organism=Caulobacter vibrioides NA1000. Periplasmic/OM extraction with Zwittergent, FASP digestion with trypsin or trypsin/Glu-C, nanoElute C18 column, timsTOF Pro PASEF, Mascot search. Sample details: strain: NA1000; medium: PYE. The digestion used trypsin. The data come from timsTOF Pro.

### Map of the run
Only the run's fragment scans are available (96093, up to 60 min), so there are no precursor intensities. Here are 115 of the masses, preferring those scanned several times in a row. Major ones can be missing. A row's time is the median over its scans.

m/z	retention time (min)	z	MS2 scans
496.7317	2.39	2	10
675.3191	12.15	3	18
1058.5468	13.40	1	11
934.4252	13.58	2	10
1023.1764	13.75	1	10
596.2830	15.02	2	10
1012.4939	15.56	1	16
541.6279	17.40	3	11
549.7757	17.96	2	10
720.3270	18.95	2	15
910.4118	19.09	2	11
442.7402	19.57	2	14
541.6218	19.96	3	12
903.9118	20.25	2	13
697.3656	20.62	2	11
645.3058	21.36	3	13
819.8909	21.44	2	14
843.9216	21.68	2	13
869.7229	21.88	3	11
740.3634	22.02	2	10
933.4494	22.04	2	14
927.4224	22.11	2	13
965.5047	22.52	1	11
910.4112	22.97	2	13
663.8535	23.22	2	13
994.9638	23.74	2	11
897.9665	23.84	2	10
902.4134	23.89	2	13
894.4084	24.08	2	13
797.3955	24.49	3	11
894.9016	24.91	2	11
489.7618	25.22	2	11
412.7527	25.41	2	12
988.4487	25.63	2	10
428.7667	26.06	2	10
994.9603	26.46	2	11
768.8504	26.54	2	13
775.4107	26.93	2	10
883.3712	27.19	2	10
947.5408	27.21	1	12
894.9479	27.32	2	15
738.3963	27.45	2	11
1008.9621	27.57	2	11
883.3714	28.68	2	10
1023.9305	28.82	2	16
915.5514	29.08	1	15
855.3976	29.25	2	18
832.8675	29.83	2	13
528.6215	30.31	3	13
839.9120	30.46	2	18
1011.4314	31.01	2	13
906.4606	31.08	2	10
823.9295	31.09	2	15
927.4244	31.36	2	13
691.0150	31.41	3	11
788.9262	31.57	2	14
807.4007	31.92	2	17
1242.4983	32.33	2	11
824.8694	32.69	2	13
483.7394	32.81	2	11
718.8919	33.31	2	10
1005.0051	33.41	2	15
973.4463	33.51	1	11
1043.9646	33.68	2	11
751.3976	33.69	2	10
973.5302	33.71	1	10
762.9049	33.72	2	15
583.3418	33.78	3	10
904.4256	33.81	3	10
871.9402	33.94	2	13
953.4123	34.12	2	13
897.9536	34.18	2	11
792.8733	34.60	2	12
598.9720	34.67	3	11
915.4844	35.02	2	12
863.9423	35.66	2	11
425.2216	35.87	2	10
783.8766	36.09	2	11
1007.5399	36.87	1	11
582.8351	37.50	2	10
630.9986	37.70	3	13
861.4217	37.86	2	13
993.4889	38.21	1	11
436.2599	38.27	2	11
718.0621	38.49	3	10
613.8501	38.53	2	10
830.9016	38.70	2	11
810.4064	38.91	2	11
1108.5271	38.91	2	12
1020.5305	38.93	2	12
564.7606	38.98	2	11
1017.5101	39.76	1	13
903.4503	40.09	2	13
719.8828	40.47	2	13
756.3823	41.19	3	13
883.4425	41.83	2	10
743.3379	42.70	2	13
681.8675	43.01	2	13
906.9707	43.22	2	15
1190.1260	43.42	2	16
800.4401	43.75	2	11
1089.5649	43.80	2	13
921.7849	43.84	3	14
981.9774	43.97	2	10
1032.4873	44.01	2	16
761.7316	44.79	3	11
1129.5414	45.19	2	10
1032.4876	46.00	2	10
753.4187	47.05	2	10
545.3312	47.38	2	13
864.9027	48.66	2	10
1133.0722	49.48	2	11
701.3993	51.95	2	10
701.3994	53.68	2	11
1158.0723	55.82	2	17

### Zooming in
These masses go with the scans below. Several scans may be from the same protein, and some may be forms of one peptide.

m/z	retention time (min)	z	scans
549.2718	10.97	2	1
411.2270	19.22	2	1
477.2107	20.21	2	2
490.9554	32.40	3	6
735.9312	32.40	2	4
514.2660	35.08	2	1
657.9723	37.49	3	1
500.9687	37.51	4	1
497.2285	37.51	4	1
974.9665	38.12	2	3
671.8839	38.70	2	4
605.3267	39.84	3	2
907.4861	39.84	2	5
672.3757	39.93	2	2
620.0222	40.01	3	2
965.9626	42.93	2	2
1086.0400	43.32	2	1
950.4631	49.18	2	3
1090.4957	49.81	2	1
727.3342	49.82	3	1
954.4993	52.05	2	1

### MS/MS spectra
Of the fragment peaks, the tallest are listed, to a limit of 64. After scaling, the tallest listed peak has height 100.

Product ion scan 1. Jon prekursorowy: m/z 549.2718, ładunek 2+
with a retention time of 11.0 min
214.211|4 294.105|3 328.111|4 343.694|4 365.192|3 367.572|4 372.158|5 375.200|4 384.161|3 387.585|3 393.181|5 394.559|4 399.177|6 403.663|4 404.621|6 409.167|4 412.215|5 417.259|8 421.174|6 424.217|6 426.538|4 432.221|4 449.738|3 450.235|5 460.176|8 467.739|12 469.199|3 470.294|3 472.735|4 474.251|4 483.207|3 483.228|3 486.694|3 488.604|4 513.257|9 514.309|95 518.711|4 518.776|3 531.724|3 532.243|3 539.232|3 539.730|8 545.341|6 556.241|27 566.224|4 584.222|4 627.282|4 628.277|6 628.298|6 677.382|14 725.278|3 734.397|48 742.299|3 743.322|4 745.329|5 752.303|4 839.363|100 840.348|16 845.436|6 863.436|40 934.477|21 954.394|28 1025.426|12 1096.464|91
Top hit: YAEGYPGK(+57.02)R
Chance of being right: 70%
Matched peaks: 393.181 a4, 417.259 y3, 421.174 b4, 432.221 y7²⁺, 467.739 y8²⁺, 514.309 y4, 566.224 b5-H2O, 677.382 y5, 734.397 y6, 845.436 y7-H2O, 863.436 y7, 934.477 y8

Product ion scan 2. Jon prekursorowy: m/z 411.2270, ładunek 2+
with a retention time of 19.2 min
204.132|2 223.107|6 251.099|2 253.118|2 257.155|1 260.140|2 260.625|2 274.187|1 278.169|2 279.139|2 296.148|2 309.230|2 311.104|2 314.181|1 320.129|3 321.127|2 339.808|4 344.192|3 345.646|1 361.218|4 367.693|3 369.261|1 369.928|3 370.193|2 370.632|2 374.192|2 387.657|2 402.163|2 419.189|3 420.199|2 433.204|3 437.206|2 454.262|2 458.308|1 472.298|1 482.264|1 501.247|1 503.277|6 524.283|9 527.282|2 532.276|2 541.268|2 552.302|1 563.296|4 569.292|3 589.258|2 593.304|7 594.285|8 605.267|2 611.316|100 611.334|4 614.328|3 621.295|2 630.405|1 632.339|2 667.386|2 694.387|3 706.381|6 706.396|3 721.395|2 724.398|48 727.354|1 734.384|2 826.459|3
Top hit: PISYSVR
Chance of being right: 99%
Matched peaks: 274.187 y2, 344.192 y3-NH3, 361.218 y3, 437.206 internal SYSV, 524.283 y4, 593.304 y5-H2O, 594.285 y5-NH3, 611.316 y5, 724.398 y6

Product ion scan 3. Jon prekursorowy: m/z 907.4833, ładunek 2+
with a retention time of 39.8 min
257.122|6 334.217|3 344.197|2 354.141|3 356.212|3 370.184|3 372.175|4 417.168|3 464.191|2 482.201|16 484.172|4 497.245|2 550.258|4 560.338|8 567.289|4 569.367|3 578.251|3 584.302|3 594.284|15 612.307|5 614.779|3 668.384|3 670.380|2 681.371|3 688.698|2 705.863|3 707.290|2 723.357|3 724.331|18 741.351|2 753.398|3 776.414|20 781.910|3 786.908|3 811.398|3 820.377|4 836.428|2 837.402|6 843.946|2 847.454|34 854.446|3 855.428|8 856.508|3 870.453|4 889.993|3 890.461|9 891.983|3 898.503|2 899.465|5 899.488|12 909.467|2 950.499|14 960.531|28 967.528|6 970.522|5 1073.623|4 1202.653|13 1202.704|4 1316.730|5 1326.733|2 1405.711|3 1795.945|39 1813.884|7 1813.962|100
Top hit: QQNQIELIASENIVSK
Chance of being right: 90%
Matched peaks: 257.122 b2, 354.141 b3-NH3, 482.201 b4-NH3, 560.338 y5, 612.307 b5, 724.331 b6-NH3, 741.351 b6, 776.414 y7, 836.428 b7-H2O, 837.402 b7-NH3, 847.454 y8, 854.446 b7, 950.499 b8-NH3, 960.531 y9, 967.528 b8, 1073.623 y10, 1202.653 y11, 1813.962 precursor

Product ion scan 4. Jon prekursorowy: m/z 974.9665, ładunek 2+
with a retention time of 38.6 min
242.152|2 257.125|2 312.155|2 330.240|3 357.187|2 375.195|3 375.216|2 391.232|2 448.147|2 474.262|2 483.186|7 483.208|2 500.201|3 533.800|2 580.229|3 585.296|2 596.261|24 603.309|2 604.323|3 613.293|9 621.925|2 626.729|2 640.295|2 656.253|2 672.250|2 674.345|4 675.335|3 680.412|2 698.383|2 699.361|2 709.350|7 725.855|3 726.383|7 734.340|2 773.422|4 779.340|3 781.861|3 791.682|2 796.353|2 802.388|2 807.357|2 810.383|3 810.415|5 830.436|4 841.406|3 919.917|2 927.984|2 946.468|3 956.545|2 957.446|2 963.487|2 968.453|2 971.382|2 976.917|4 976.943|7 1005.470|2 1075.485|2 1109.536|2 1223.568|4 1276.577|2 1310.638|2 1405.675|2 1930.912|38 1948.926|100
Top hit: QQDQLIDYDGVAEVAQ(+0.98)R
Chance of being right: 95%
Matched peaks: 257.125 b2, 357.187 y3-H2O, 375.195 y3, 474.262 y4, 483.186 b4-NH3, 500.201 b4, 585.296 y5-H2O, 596.261 b5-NH3, 603.309 y5, 613.293 b5, 674.345 y6, 698.383 a6, 709.350 b6-NH3, 726.383 b6, 773.422 y7, 830.436 y8, 841.406 b7, 1223.568 y11, 1948.926 precursor

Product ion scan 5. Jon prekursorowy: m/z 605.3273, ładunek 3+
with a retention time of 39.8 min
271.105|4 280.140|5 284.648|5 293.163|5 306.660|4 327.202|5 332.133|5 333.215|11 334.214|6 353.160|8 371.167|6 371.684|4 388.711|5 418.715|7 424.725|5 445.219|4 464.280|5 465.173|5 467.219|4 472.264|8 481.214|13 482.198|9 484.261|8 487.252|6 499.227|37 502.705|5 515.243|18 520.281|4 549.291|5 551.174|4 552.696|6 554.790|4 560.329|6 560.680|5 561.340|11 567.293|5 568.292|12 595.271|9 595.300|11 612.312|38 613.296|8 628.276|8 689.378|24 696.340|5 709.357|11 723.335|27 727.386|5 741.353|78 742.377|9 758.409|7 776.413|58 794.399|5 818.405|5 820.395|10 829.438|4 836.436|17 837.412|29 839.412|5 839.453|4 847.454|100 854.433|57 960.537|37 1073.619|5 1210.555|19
Same neutral mass as scan 3, in a different charge state and at about the same time. Shared peaks include scan 3's b5, b6, b7, y7, y8, y9 and y10.
Top hit: QQNQIELIASENIVSK
Chance of being right: 99%
Matched peaks: 327.202 internal NIV, 333.215 y3, 353.160 b3-H2O, 371.167 b3, 388.711 y7²⁺, 472.264 y9-NH3²⁺, 481.214 b4-H2O, 482.198 b4-NH3, 499.227 b4, 612.312 b5, 689.378 y6, 723.335 b6-H2O, 741.353 b6, 758.409 y7-H2O, 776.413 y7, 829.438 y8-H2O, 836.436 b7-H2O, 837.412 b7-NH3, 847.454 y8, 854.433 b7, 960.537 y9, 1073.619 y10

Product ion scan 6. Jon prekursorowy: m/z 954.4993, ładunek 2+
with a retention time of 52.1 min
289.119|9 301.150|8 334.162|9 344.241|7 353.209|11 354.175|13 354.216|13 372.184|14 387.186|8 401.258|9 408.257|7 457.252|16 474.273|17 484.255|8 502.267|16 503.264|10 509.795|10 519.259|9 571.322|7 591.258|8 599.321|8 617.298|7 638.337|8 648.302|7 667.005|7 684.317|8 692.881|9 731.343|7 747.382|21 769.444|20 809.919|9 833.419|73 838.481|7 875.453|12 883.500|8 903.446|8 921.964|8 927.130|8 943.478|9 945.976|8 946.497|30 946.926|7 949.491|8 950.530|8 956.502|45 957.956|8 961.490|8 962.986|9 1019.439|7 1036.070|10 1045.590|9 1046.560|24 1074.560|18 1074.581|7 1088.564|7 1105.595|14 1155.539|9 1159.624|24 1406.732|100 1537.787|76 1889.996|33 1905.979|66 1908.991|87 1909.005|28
Top hit: GLTVMPGFATPTEAFAAVK
Chance of being right: 60%
Matched peaks: 474.273 a5, 484.255 b5-H2O, 502.267 b5, 599.321 b6, 617.298 internal PTEAFA, 638.337 b7-H2O, 809.919 y16-H2O²⁺, 945.976 precursor-NH3²⁺, 1088.564 y11-NH3, 1105.595 y11, 1406.732 y14, 1537.787 y15
Looks chimeric with: GGVSAFDLNVLPM(+15.99)AITER, 2+, precursor 953.49. Ions: 301.150 b4, 519.259 b6, 833.419 y7, 946.497 y8

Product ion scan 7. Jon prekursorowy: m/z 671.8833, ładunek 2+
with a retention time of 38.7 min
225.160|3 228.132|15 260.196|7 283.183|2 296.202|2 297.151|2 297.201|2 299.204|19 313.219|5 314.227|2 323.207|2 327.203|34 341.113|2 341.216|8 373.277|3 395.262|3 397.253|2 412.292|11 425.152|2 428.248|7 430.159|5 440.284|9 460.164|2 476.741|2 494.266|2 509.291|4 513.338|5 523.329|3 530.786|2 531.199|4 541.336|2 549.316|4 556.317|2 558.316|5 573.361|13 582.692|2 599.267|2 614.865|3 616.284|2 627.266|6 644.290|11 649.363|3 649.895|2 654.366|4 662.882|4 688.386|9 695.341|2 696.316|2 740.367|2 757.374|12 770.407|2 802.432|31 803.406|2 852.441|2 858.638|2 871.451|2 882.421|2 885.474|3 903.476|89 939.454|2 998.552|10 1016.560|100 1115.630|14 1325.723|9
Top hit: GGLVLTNDEAIIK
Chance of being right: 99%
Matched peaks: 228.132 b3, 260.196 y2, 327.203 b4, 373.277 y3, 412.292 a5, 428.248 internal VLTN, 430.159 internal NDEA, 440.284 b5, 460.164 internal TNDE, 513.338 a6, 523.329 b6-H2O, 541.336 b6, 549.316 y10-H2O²⁺, 558.316 y10²⁺, 573.361 y5, 614.865 y11²⁺, 662.882 precursor-H2O²⁺, 688.386 y6, 770.407 b8, 802.432 y7, 882.421 b9-NH3, 885.474 y8-H2O, 903.476 y8, 998.552 y9-H2O, 1016.560 y9, 1115.630 y10

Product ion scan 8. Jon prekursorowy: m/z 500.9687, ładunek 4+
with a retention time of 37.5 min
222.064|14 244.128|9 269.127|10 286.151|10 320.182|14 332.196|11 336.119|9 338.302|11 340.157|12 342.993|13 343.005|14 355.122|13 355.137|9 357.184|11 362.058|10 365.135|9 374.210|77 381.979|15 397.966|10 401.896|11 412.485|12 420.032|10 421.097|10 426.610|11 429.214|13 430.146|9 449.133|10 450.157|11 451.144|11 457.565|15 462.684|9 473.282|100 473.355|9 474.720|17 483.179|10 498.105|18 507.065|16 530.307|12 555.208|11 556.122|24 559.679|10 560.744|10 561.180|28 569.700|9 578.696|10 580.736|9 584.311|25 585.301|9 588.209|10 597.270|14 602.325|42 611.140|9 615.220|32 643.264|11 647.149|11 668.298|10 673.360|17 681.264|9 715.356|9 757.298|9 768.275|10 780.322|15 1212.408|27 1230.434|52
Top hit: QQDQLIDYDGVAEVAQR with an iron(III) ion in place of three protons (+52.911 Da); the site is not settled
Chance of being right: 40%
Matched peaks: 286.151 y2-NH3, 336.119 internal YDG, 355.122 b3-NH3, 357.184 y3-NH3, 374.210 y3, 473.282 y4, 483.179 b4-NH3, 584.311 y5-H2O, 585.301 y5-NH3, 602.325 y5, 673.360 y6, 1212.408 b10-NH3

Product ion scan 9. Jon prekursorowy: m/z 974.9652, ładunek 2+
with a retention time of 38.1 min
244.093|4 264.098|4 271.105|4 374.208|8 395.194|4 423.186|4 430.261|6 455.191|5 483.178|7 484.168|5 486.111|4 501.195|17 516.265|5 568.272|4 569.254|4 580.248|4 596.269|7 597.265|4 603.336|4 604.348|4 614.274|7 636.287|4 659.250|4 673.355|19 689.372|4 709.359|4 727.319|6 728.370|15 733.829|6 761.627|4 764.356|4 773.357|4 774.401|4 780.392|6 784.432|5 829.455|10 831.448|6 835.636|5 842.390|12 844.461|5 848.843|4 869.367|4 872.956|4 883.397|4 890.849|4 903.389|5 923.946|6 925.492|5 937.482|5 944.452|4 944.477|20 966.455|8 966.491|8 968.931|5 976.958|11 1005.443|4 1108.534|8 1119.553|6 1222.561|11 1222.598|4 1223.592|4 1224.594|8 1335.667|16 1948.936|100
Top hit: Q(+0.98)QDQLIDYDGVAEVAQR
Chance of being right: 65%
Not ruled out: QQ(+0.98)DQLIDYDGVAEVAQR (25%); QQDQ(+0.98)LIDYDGVAEVAQR (10%)
Matched peaks (best match): 374.208 y3, 483.178 b4-H2O, 484.168 b4-NH3, 501.195 b4, 596.269 b5-H2O, 614.274 b5, 673.355 y6, 709.359 b6-H2O, 780.392 y14-NH3²⁺, 829.455 y8, 842.390 b7, 944.477 y9, 966.455 precursor-NH3²⁺, 1005.443 b8, 1222.561 y11, 1335.667 y12

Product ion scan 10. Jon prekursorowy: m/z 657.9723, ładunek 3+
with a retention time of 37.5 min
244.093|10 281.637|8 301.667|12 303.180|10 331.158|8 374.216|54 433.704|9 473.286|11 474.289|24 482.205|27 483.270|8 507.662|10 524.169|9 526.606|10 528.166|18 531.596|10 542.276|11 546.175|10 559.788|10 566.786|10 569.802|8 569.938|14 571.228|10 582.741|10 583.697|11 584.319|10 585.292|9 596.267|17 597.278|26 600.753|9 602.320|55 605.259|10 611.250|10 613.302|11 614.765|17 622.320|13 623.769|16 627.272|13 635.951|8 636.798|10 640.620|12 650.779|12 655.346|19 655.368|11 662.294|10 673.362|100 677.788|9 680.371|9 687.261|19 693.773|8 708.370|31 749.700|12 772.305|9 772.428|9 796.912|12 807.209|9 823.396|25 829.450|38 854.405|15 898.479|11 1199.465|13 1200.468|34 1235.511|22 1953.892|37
Top hit: QQDQLIDYDGVAEVAQR, carrying an aluminium ion in place of three protons (+23.958 Da) at an undetermined site
Chance of being right: 90%
Matched peaks: 244.093 internal QD, 301.667 y5²⁺, 303.180 y2, 374.216 y3, 473.286 y4, 482.205 b4-H2O, 584.319 y5-H2O, 585.292 y5-NH3, 596.267 b5-NH3, 602.320 y5, 613.302 b5, 614.765 y11-H2O²⁺, 623.769 y11²⁺, 655.346 y6-H2O, 673.362 y6, 708.370 b6-H2O, 772.428 y7, 823.396 b7-H2O, 829.450 y8, 1200.468 b10

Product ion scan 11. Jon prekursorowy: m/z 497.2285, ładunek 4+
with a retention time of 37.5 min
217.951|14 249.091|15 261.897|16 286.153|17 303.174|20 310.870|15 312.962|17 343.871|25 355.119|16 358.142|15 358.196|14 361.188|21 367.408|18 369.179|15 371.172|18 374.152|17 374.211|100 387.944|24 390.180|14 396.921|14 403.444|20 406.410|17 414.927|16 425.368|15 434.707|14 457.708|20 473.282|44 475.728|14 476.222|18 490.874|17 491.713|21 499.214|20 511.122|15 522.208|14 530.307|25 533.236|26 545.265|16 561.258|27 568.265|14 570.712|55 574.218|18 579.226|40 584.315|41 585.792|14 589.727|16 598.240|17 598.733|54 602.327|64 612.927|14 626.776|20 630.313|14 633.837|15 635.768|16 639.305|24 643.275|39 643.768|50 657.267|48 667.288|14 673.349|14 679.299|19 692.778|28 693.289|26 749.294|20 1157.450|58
Top hit: QQDQLIDYDGVAEVAQR with a calcium ion in place of two protons (+37.947 Da); the site is not settled
Chance of being right: 40%
Matched peaks: 286.153 y2-NH3, 303.174 y2, 355.119 b3-NH3, 374.211 y3, 473.282 y4, 491.713 y9²⁺, 584.315 y5-H2O, 602.327 y5, 1157.450 b9

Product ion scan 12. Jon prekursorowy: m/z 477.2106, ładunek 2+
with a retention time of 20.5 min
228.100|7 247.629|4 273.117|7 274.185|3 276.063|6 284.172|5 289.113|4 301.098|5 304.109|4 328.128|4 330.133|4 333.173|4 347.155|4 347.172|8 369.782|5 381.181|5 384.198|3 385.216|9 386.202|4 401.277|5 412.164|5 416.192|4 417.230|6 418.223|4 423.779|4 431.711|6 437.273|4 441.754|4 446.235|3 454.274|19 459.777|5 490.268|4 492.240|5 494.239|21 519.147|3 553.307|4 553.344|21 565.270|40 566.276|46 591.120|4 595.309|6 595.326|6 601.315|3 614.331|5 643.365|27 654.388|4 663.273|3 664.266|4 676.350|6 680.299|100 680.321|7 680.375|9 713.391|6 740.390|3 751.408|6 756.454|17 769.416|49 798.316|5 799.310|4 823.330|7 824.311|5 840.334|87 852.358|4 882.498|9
Top hit: LC(+57.02)DAFGDR
Chance of being right: 99%
Matched peaks: 273.117 y2-NH3, 347.172 y3, 412.164 y7-NH3²⁺, 494.239 y4, 565.270 y5, 663.273 y6-NH3, 664.266 b6, 680.299 y6, 840.334 y7

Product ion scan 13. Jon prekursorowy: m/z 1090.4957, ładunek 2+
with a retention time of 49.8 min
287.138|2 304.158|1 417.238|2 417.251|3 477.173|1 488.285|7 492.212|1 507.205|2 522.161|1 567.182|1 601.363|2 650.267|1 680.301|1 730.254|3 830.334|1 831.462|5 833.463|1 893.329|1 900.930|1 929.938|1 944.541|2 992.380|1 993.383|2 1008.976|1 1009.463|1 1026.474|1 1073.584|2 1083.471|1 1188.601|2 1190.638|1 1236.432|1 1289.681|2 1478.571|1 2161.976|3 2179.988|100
Top hit: YYGGC(+57.02)EYVDEIETIAIER
Chance of being right: 99%
Matched peaks: 287.138 y2-NH3, 304.158 y2, 417.251 y3, 488.285 y4, 507.205 internal EYVD, 601.363 y5, 730.254 b6, 831.462 y7, 893.329 b7, 944.541 y8, 992.380 b8, 1008.976 y17²⁺, 1073.584 y9, 1188.601 y10, 1236.432 b10, 1478.571 b12, 2179.988 precursor

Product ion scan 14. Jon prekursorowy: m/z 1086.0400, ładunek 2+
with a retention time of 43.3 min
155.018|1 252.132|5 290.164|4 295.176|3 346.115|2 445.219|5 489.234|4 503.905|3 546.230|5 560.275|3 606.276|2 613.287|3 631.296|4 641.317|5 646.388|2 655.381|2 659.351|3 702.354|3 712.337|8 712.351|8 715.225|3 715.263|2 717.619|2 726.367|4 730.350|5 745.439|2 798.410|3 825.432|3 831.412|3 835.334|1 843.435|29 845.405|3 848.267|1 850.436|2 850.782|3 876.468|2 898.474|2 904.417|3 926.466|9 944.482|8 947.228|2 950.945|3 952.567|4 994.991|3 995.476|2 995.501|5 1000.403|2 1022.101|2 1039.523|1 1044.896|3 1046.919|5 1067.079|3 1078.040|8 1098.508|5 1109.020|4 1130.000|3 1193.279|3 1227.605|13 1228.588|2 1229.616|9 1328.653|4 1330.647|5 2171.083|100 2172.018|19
Top hit: ALC(+57.02)GAGTVLTPDAVDAVAEAGGR
Chance of being right: 90%
Matched peaks: 346.115 internal C(+57.02)GAG, 489.234 y5, 560.275 y6, 613.287 b7-H2O, 631.296 b7, 659.351 y7, 702.354 a8, 712.351 b8-H2O, 730.350 b8, 825.432 b9-H2O, 843.435 b9, 845.405 y9, 926.466 b10-H2O, 944.482 b10, 1227.605 b13, 1328.653 y14

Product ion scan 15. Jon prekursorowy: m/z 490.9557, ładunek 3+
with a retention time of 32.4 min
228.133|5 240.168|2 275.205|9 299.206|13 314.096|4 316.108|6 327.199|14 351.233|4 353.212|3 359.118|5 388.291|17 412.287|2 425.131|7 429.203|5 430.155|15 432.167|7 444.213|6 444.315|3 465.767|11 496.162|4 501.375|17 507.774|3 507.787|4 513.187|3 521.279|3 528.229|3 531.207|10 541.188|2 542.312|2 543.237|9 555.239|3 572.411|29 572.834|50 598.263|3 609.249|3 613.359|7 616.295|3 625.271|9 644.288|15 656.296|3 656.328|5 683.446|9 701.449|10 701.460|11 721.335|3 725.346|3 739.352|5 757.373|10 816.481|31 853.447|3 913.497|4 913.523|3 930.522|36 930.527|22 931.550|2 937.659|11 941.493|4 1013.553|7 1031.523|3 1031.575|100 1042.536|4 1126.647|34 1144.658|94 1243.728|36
Against scan 7, this peptide measures about 128.09 Da heavier. Recurring here: scan 7's b3 and b4. Moved by the same mass: scan 7's y2 to 388.291 (y3 here), y3 to 501.375 (y4 here), y5 to 701.460 (y6 here), y6 to 816.481 (y7 here), y7 to 930.527 (y8 here).
Top hit: GGLVLTNDEAIIKK
Chance of being right: 99%
Matched peaks: 228.133 b3, 275.205 y2, 299.206 a4, 327.199 b4, 351.233 y6²⁺, 359.118 internal NDE, 388.291 y3, 430.155 internal NDEA, 444.213 internal LTND, 465.767 y8²⁺, 501.375 y4, 507.774 y9-NH3²⁺, 572.411 y5, 572.834 y10²⁺, 613.359 y11-H2O²⁺, 683.446 y6-H2O, 701.460 y6, 816.481 y7, 913.497 y8-NH3, 930.527 y8, 1013.553 y9-H2O, 1031.575 y9, 1126.647 y10-H2O, 1144.658 y10, 1243.728 y11

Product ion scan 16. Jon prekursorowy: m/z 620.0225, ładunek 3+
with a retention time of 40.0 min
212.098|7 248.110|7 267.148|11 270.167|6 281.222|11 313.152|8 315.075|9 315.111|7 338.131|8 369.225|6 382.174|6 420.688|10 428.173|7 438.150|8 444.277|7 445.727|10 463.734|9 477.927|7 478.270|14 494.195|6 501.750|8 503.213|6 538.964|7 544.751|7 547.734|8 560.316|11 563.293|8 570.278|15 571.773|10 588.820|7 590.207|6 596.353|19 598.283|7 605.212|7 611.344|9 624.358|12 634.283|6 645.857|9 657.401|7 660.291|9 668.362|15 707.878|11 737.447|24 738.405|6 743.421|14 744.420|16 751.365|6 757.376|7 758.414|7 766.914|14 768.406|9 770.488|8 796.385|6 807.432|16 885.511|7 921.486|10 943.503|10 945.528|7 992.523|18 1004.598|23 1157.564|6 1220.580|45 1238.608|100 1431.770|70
Top hit: LIVTPNTDPAVIAHAVAR
Chance of being right: 90%
Matched peaks: 313.152 internal TPN, 369.225 y7²⁺, 560.316 y11²⁺, 624.358 y6, 707.878 y14-NH3²⁺, 737.447 y7, 766.914 y15²⁺, 1004.598 y10, 1431.770 y14

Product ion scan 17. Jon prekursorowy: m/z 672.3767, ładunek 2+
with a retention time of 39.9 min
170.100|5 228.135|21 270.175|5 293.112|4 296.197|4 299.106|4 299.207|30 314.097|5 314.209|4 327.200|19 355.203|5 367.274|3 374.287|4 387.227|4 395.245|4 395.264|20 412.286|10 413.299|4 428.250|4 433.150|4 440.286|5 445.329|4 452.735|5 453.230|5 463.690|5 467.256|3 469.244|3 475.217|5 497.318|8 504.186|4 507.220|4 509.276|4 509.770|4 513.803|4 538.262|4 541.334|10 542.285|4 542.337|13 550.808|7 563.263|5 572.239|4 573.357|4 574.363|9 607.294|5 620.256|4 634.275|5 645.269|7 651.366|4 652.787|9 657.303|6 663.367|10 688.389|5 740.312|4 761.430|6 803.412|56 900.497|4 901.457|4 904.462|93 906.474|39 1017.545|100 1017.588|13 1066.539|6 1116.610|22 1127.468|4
Against scan 7, the neutral mass is about 0.99 Da heavier. The peaks in common include that scan's b3, b4, b5, b6, y5 and y6. Shifted by that mass: scan 7's y7 to 803.412, y8 to 904.462, y9 to 1017.545, y10 to 1116.610.
Top hit: GGLVLTN(+0.98)DEAIIK
Chance of being right: 99%
Matched peaks: 228.135 b3, 296.197 internal VLT-H2O, 299.207 a4, 314.209 internal VLT, 327.200 b4, 440.286 b5, 452.735 y8²⁺, 509.276 y9²⁺, 541.334 b6, 573.357 y5, 663.367 precursor-H2O²⁺, 688.389 y6, 803.412 y7, 904.462 y8, 1017.545 y9, 1066.539 b11-H2O, 1116.610 y10

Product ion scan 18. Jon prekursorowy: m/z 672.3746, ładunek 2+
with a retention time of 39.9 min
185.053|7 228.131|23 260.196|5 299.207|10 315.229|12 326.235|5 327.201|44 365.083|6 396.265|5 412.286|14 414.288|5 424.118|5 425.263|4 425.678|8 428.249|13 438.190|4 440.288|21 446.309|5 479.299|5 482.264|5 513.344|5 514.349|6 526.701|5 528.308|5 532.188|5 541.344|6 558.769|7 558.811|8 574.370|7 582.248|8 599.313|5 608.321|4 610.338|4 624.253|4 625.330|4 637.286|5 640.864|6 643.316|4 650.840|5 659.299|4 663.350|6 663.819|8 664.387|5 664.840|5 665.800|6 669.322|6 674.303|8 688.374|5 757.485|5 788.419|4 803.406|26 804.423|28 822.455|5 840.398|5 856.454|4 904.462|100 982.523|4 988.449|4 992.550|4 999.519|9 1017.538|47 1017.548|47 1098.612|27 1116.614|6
Same precursor as scan 17 and at about the same time. The peaks in common include scan 17's b4, b5, b6, y6, y7, y8, y9 and y10.
Top hit: GGLVLTN(+0.98)DEAIIK
Chance of being right: 95%
Matched peaks: 228.131 b3, 260.196 y2, 299.207 a4, 327.201 b4, 440.288 b5, 541.344 b6, 558.811 y10²⁺, 688.374 y6, 803.406 y7, 904.462 y8, 999.519 y9-H2O, 1017.548 y9, 1098.612 y10-H2O, 1116.614 y10

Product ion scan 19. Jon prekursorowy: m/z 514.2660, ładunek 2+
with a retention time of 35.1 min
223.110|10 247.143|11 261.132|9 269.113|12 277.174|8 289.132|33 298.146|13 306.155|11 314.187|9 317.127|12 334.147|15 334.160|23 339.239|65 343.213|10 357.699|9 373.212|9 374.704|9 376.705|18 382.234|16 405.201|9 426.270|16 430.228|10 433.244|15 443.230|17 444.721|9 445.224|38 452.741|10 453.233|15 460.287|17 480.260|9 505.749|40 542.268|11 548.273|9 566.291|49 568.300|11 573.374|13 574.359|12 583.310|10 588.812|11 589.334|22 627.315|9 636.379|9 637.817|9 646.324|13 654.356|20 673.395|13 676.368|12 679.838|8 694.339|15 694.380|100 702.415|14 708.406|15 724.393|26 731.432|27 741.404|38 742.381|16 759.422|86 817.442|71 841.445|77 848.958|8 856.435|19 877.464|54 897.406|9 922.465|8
Top hit: WFKPISYS
Chance of being right: 98%
Matched peaks: 269.113 y2, 306.155 a2, 334.160 b2, 339.239 internal KPI, 426.270 internal KPIS, 445.224 b3-NH3, 452.741 b7-H2O²⁺, 453.233 b7-NH3²⁺, 505.749 precursor-NH3²⁺, 542.268 b4-NH3, 548.273 y5-H2O, 566.291 y5, 676.368 y6-H2O, 694.380 y6, 741.404 b6-H2O, 742.381 b6-NH3, 759.422 b6, 841.445 y7, 922.465 b7

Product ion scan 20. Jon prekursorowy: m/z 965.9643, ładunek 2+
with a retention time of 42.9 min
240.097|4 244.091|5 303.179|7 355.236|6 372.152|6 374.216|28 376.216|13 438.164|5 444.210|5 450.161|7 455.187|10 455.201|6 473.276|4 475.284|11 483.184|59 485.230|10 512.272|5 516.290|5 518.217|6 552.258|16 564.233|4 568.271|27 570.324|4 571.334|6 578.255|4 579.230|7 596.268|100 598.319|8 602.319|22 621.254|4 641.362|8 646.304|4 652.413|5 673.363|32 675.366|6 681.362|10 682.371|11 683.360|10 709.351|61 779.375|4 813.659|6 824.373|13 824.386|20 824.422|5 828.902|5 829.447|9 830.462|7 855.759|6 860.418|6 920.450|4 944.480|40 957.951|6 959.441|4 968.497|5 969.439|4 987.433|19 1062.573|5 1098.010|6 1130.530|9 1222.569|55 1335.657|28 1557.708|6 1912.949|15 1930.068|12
Relative to scan 10, the neutral mass is about 40.98 Da lighter. The peaks in common include scan 10's y2, y3, y4, y5, y6 and y8.
Top hit: (-17.03)-QQDQLIDYDGVAEVAQR
Chance of being right: 99%
Matched peaks: 240.097 b2, 244.091 internal QD, 303.179 y2, 355.236 internal QLI, 372.152 internal QDQ, 374.216 y3, 455.187 a4, 473.276 y4, 483.184 b4, 568.271 a5, 578.255 b5-H2O, 579.230 b5-NH3, 596.268 b5, 602.319 y5, 673.363 y6, 709.351 b6, 824.373 b7, 829.447 y8, 944.480 y9, 959.441 a8, 969.439 b8-H2O, 987.433 b8, 1222.569 y11, 1335.657 y12, 1557.708 b14

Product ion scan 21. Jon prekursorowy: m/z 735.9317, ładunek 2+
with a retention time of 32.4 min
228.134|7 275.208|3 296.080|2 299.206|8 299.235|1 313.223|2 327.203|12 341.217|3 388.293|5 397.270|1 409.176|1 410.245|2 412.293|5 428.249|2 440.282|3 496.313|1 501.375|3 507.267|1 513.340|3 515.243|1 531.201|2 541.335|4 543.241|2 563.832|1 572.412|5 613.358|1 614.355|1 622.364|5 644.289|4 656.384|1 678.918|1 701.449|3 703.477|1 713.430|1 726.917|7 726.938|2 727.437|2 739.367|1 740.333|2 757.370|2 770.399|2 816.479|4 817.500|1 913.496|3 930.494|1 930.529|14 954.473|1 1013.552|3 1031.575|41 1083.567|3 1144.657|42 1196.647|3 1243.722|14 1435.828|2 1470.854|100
Same neutral mass as scan 15, at another charge and at about the same time. Shared peaks include that scan's y4, y5, y6, y7, y8, y9, y10 and y11.
Top hit: GGLVLTNDEAIIKK
Chance of being right: 99%
Matched peaks: 228.134 b3, 275.208 y2, 299.206 a4, 327.203 b4, 388.293 y3, 412.293 a5, 428.249 internal VLTN, 440.282 b5, 501.375 y4, 513.340 a6, 541.335 b6, 563.832 y10-H2O²⁺, 572.412 y5, 613.358 y11-H2O²⁺, 622.364 y11²⁺, 678.918 y12²⁺, 701.449 y6, 726.917 precursor-H2O²⁺, 770.399 b8, 816.479 y7, 913.496 y8-NH3, 930.529 y8, 1013.552 y9-H2O, 1031.575 y9, 1083.567 b11, 1144.657 y10, 1196.647 b12, 1243.722 y11, 1470.854 precursor

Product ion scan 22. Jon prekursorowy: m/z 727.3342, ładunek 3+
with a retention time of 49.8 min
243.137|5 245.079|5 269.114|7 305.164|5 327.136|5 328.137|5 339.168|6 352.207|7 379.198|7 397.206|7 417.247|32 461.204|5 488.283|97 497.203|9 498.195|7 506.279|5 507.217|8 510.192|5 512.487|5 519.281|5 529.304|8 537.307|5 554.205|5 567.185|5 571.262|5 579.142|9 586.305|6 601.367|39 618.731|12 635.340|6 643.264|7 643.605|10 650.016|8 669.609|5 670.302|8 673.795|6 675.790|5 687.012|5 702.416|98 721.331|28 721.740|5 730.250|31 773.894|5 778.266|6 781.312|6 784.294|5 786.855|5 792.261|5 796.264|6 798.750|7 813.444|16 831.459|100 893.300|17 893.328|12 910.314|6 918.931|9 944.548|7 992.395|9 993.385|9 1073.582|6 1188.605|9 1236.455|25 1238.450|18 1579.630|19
Same neutral mass as scan 13, in a different charge state and at about the same time. Recurring here: that scan's b10, y3, y4, y5, y7, y8, y9 and y10.
Top hit: YYGGC(+57.02)EYVDEIETIAIER
Chance of being right: 99%
Matched peaks: 243.137 internal EI, 245.079 internal DE, 327.136 b2, 417.247 y3, 488.283 y4, 586.305 y10-NH3²⁺, 601.367 y5, 635.340 y11-H2O²⁺, 702.416 y6, 721.331 precursor-H2O³⁺, 730.250 b6, 813.444 y7-H2O, 831.459 y7, 918.931 y16-NH3²⁺, 944.548 y8, 992.395 b8, 1073.582 y9, 1188.605 y10, 1236.455 b10, 1579.630 b13

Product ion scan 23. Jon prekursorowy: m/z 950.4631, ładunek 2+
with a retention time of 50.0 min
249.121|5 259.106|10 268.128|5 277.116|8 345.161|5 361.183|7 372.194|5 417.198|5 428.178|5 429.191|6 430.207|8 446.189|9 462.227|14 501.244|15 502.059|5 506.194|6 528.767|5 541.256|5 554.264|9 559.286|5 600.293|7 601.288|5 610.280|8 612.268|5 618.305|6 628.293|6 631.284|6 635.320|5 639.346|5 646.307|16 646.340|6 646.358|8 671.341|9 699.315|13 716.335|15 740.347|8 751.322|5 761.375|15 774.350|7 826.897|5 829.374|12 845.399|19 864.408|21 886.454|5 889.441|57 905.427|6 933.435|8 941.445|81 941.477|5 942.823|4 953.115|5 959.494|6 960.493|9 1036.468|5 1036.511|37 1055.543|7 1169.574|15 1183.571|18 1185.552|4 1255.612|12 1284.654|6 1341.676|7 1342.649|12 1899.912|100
Top hit: TQTDLSAFFGADLATADR
Chance of being right: 99%
Matched peaks: 361.183 y3, 417.198 internal TDLS, 428.178 b4-H2O, 446.189 b4, 462.227 y4, 541.256 b5-H2O, 618.305 a6, 628.293 b6-H2O, 646.307 b6, 646.358 y6, 761.375 y7, 826.897 y16-H2O²⁺, 864.408 b8, 889.441 y9, 941.445 precursor-H2O²⁺, 1036.511 y10, 1183.571 y11, 1899.912 precursor

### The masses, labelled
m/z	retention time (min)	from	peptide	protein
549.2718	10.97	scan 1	YAEGYPGK(+57.02)R (uncertain)	glyA, if the peptide is right
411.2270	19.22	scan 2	PISYSVR	glyA
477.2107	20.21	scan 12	LC(+57.02)DAFGDR	2-dehydro-3-deoxy-6-phosphogalactonate aldolase (A0A0H3C6E0)
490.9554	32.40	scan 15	GGLVLTNDEAIIKK	glyA
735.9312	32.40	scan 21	GGLVLTNDEAIIKK	glyA
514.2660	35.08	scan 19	WFKPISYS	glyA
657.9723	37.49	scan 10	QQDQLIDYDGVAEVAQR with an aluminium ion in place of three protons (+23.958 Da); the site is not settled	glyA
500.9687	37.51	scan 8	QQDQLIDYDGVAEVAQR, carrying an iron(III) ion in place of three protons (+52.911 Da) at an undetermined site (only a guess)	glyA, if the peptide is right
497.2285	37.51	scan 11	QQDQLIDYDGVAEVAQR with a calcium ion in place of two protons (+37.947 Da) (unlocalised) (only a guess)	glyA, if the peptide is right
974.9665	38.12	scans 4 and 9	QQDQLIDYDGVAEVAQ(+0.98)R	glyA
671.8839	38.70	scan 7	GGLVLTNDEAIIK	glyA
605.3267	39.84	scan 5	QQNQIELIASENIVSK	glyA
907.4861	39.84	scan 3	QQNQIELIASENIVSK	glyA
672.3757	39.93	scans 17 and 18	GGLVLTN(+0.98)DEAIIK	glyA
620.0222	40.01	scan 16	LIVTPNTDPAVIAHAVAR	2-dehydro-3-deoxy-6-phosphogalactonate aldolase (A0A0H3C6E0)
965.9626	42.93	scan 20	(-17.03)-QQDQLIDYDGVAEVAQR	glyA
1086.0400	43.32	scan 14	ALC(+57.02)GAGTVLTPDAVDAVAEAGGR	2-dehydro-3-deoxy-6-phosphogalactonate aldolase (A0A0H3C6E0)
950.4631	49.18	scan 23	TQTDLSAFFGADLATADR	glyA
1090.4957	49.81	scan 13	YYGGC(+57.02)EYVDEIETIAIER	glyA
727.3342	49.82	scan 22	YYGGC(+57.02)EYVDEIETIAIER	glyA
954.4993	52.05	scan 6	GLTVMPGFATPTEAFAAVK (uncertain)	2-dehydro-3-deoxy-6-phosphogalactonate aldolase (A0A0H3C6E0), if the peptide is right

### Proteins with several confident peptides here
- Scans 2, 3, 4, 5, 7, 9, 10, 13, 15, 17, 18, 19, 20, 21, 22 and 23: 8 peptides of Serine hydroxymethyltransferase (glyA, Q9A8J6). These scans cover residues 3-20, 33-48, 71-88, 146-172 and 244-257 of its 429 residues. Scans 1, 8 and 11 may belong here too.
- Scans 12, 14 and 16: 3 peptides of 2-dehydro-3-deoxy-6-phosphogalactonate aldolase (CCNA_00825, A0A0H3C6E0). These scans cover residues 52-100 of its 202 residues. Scan 6 may belong here too.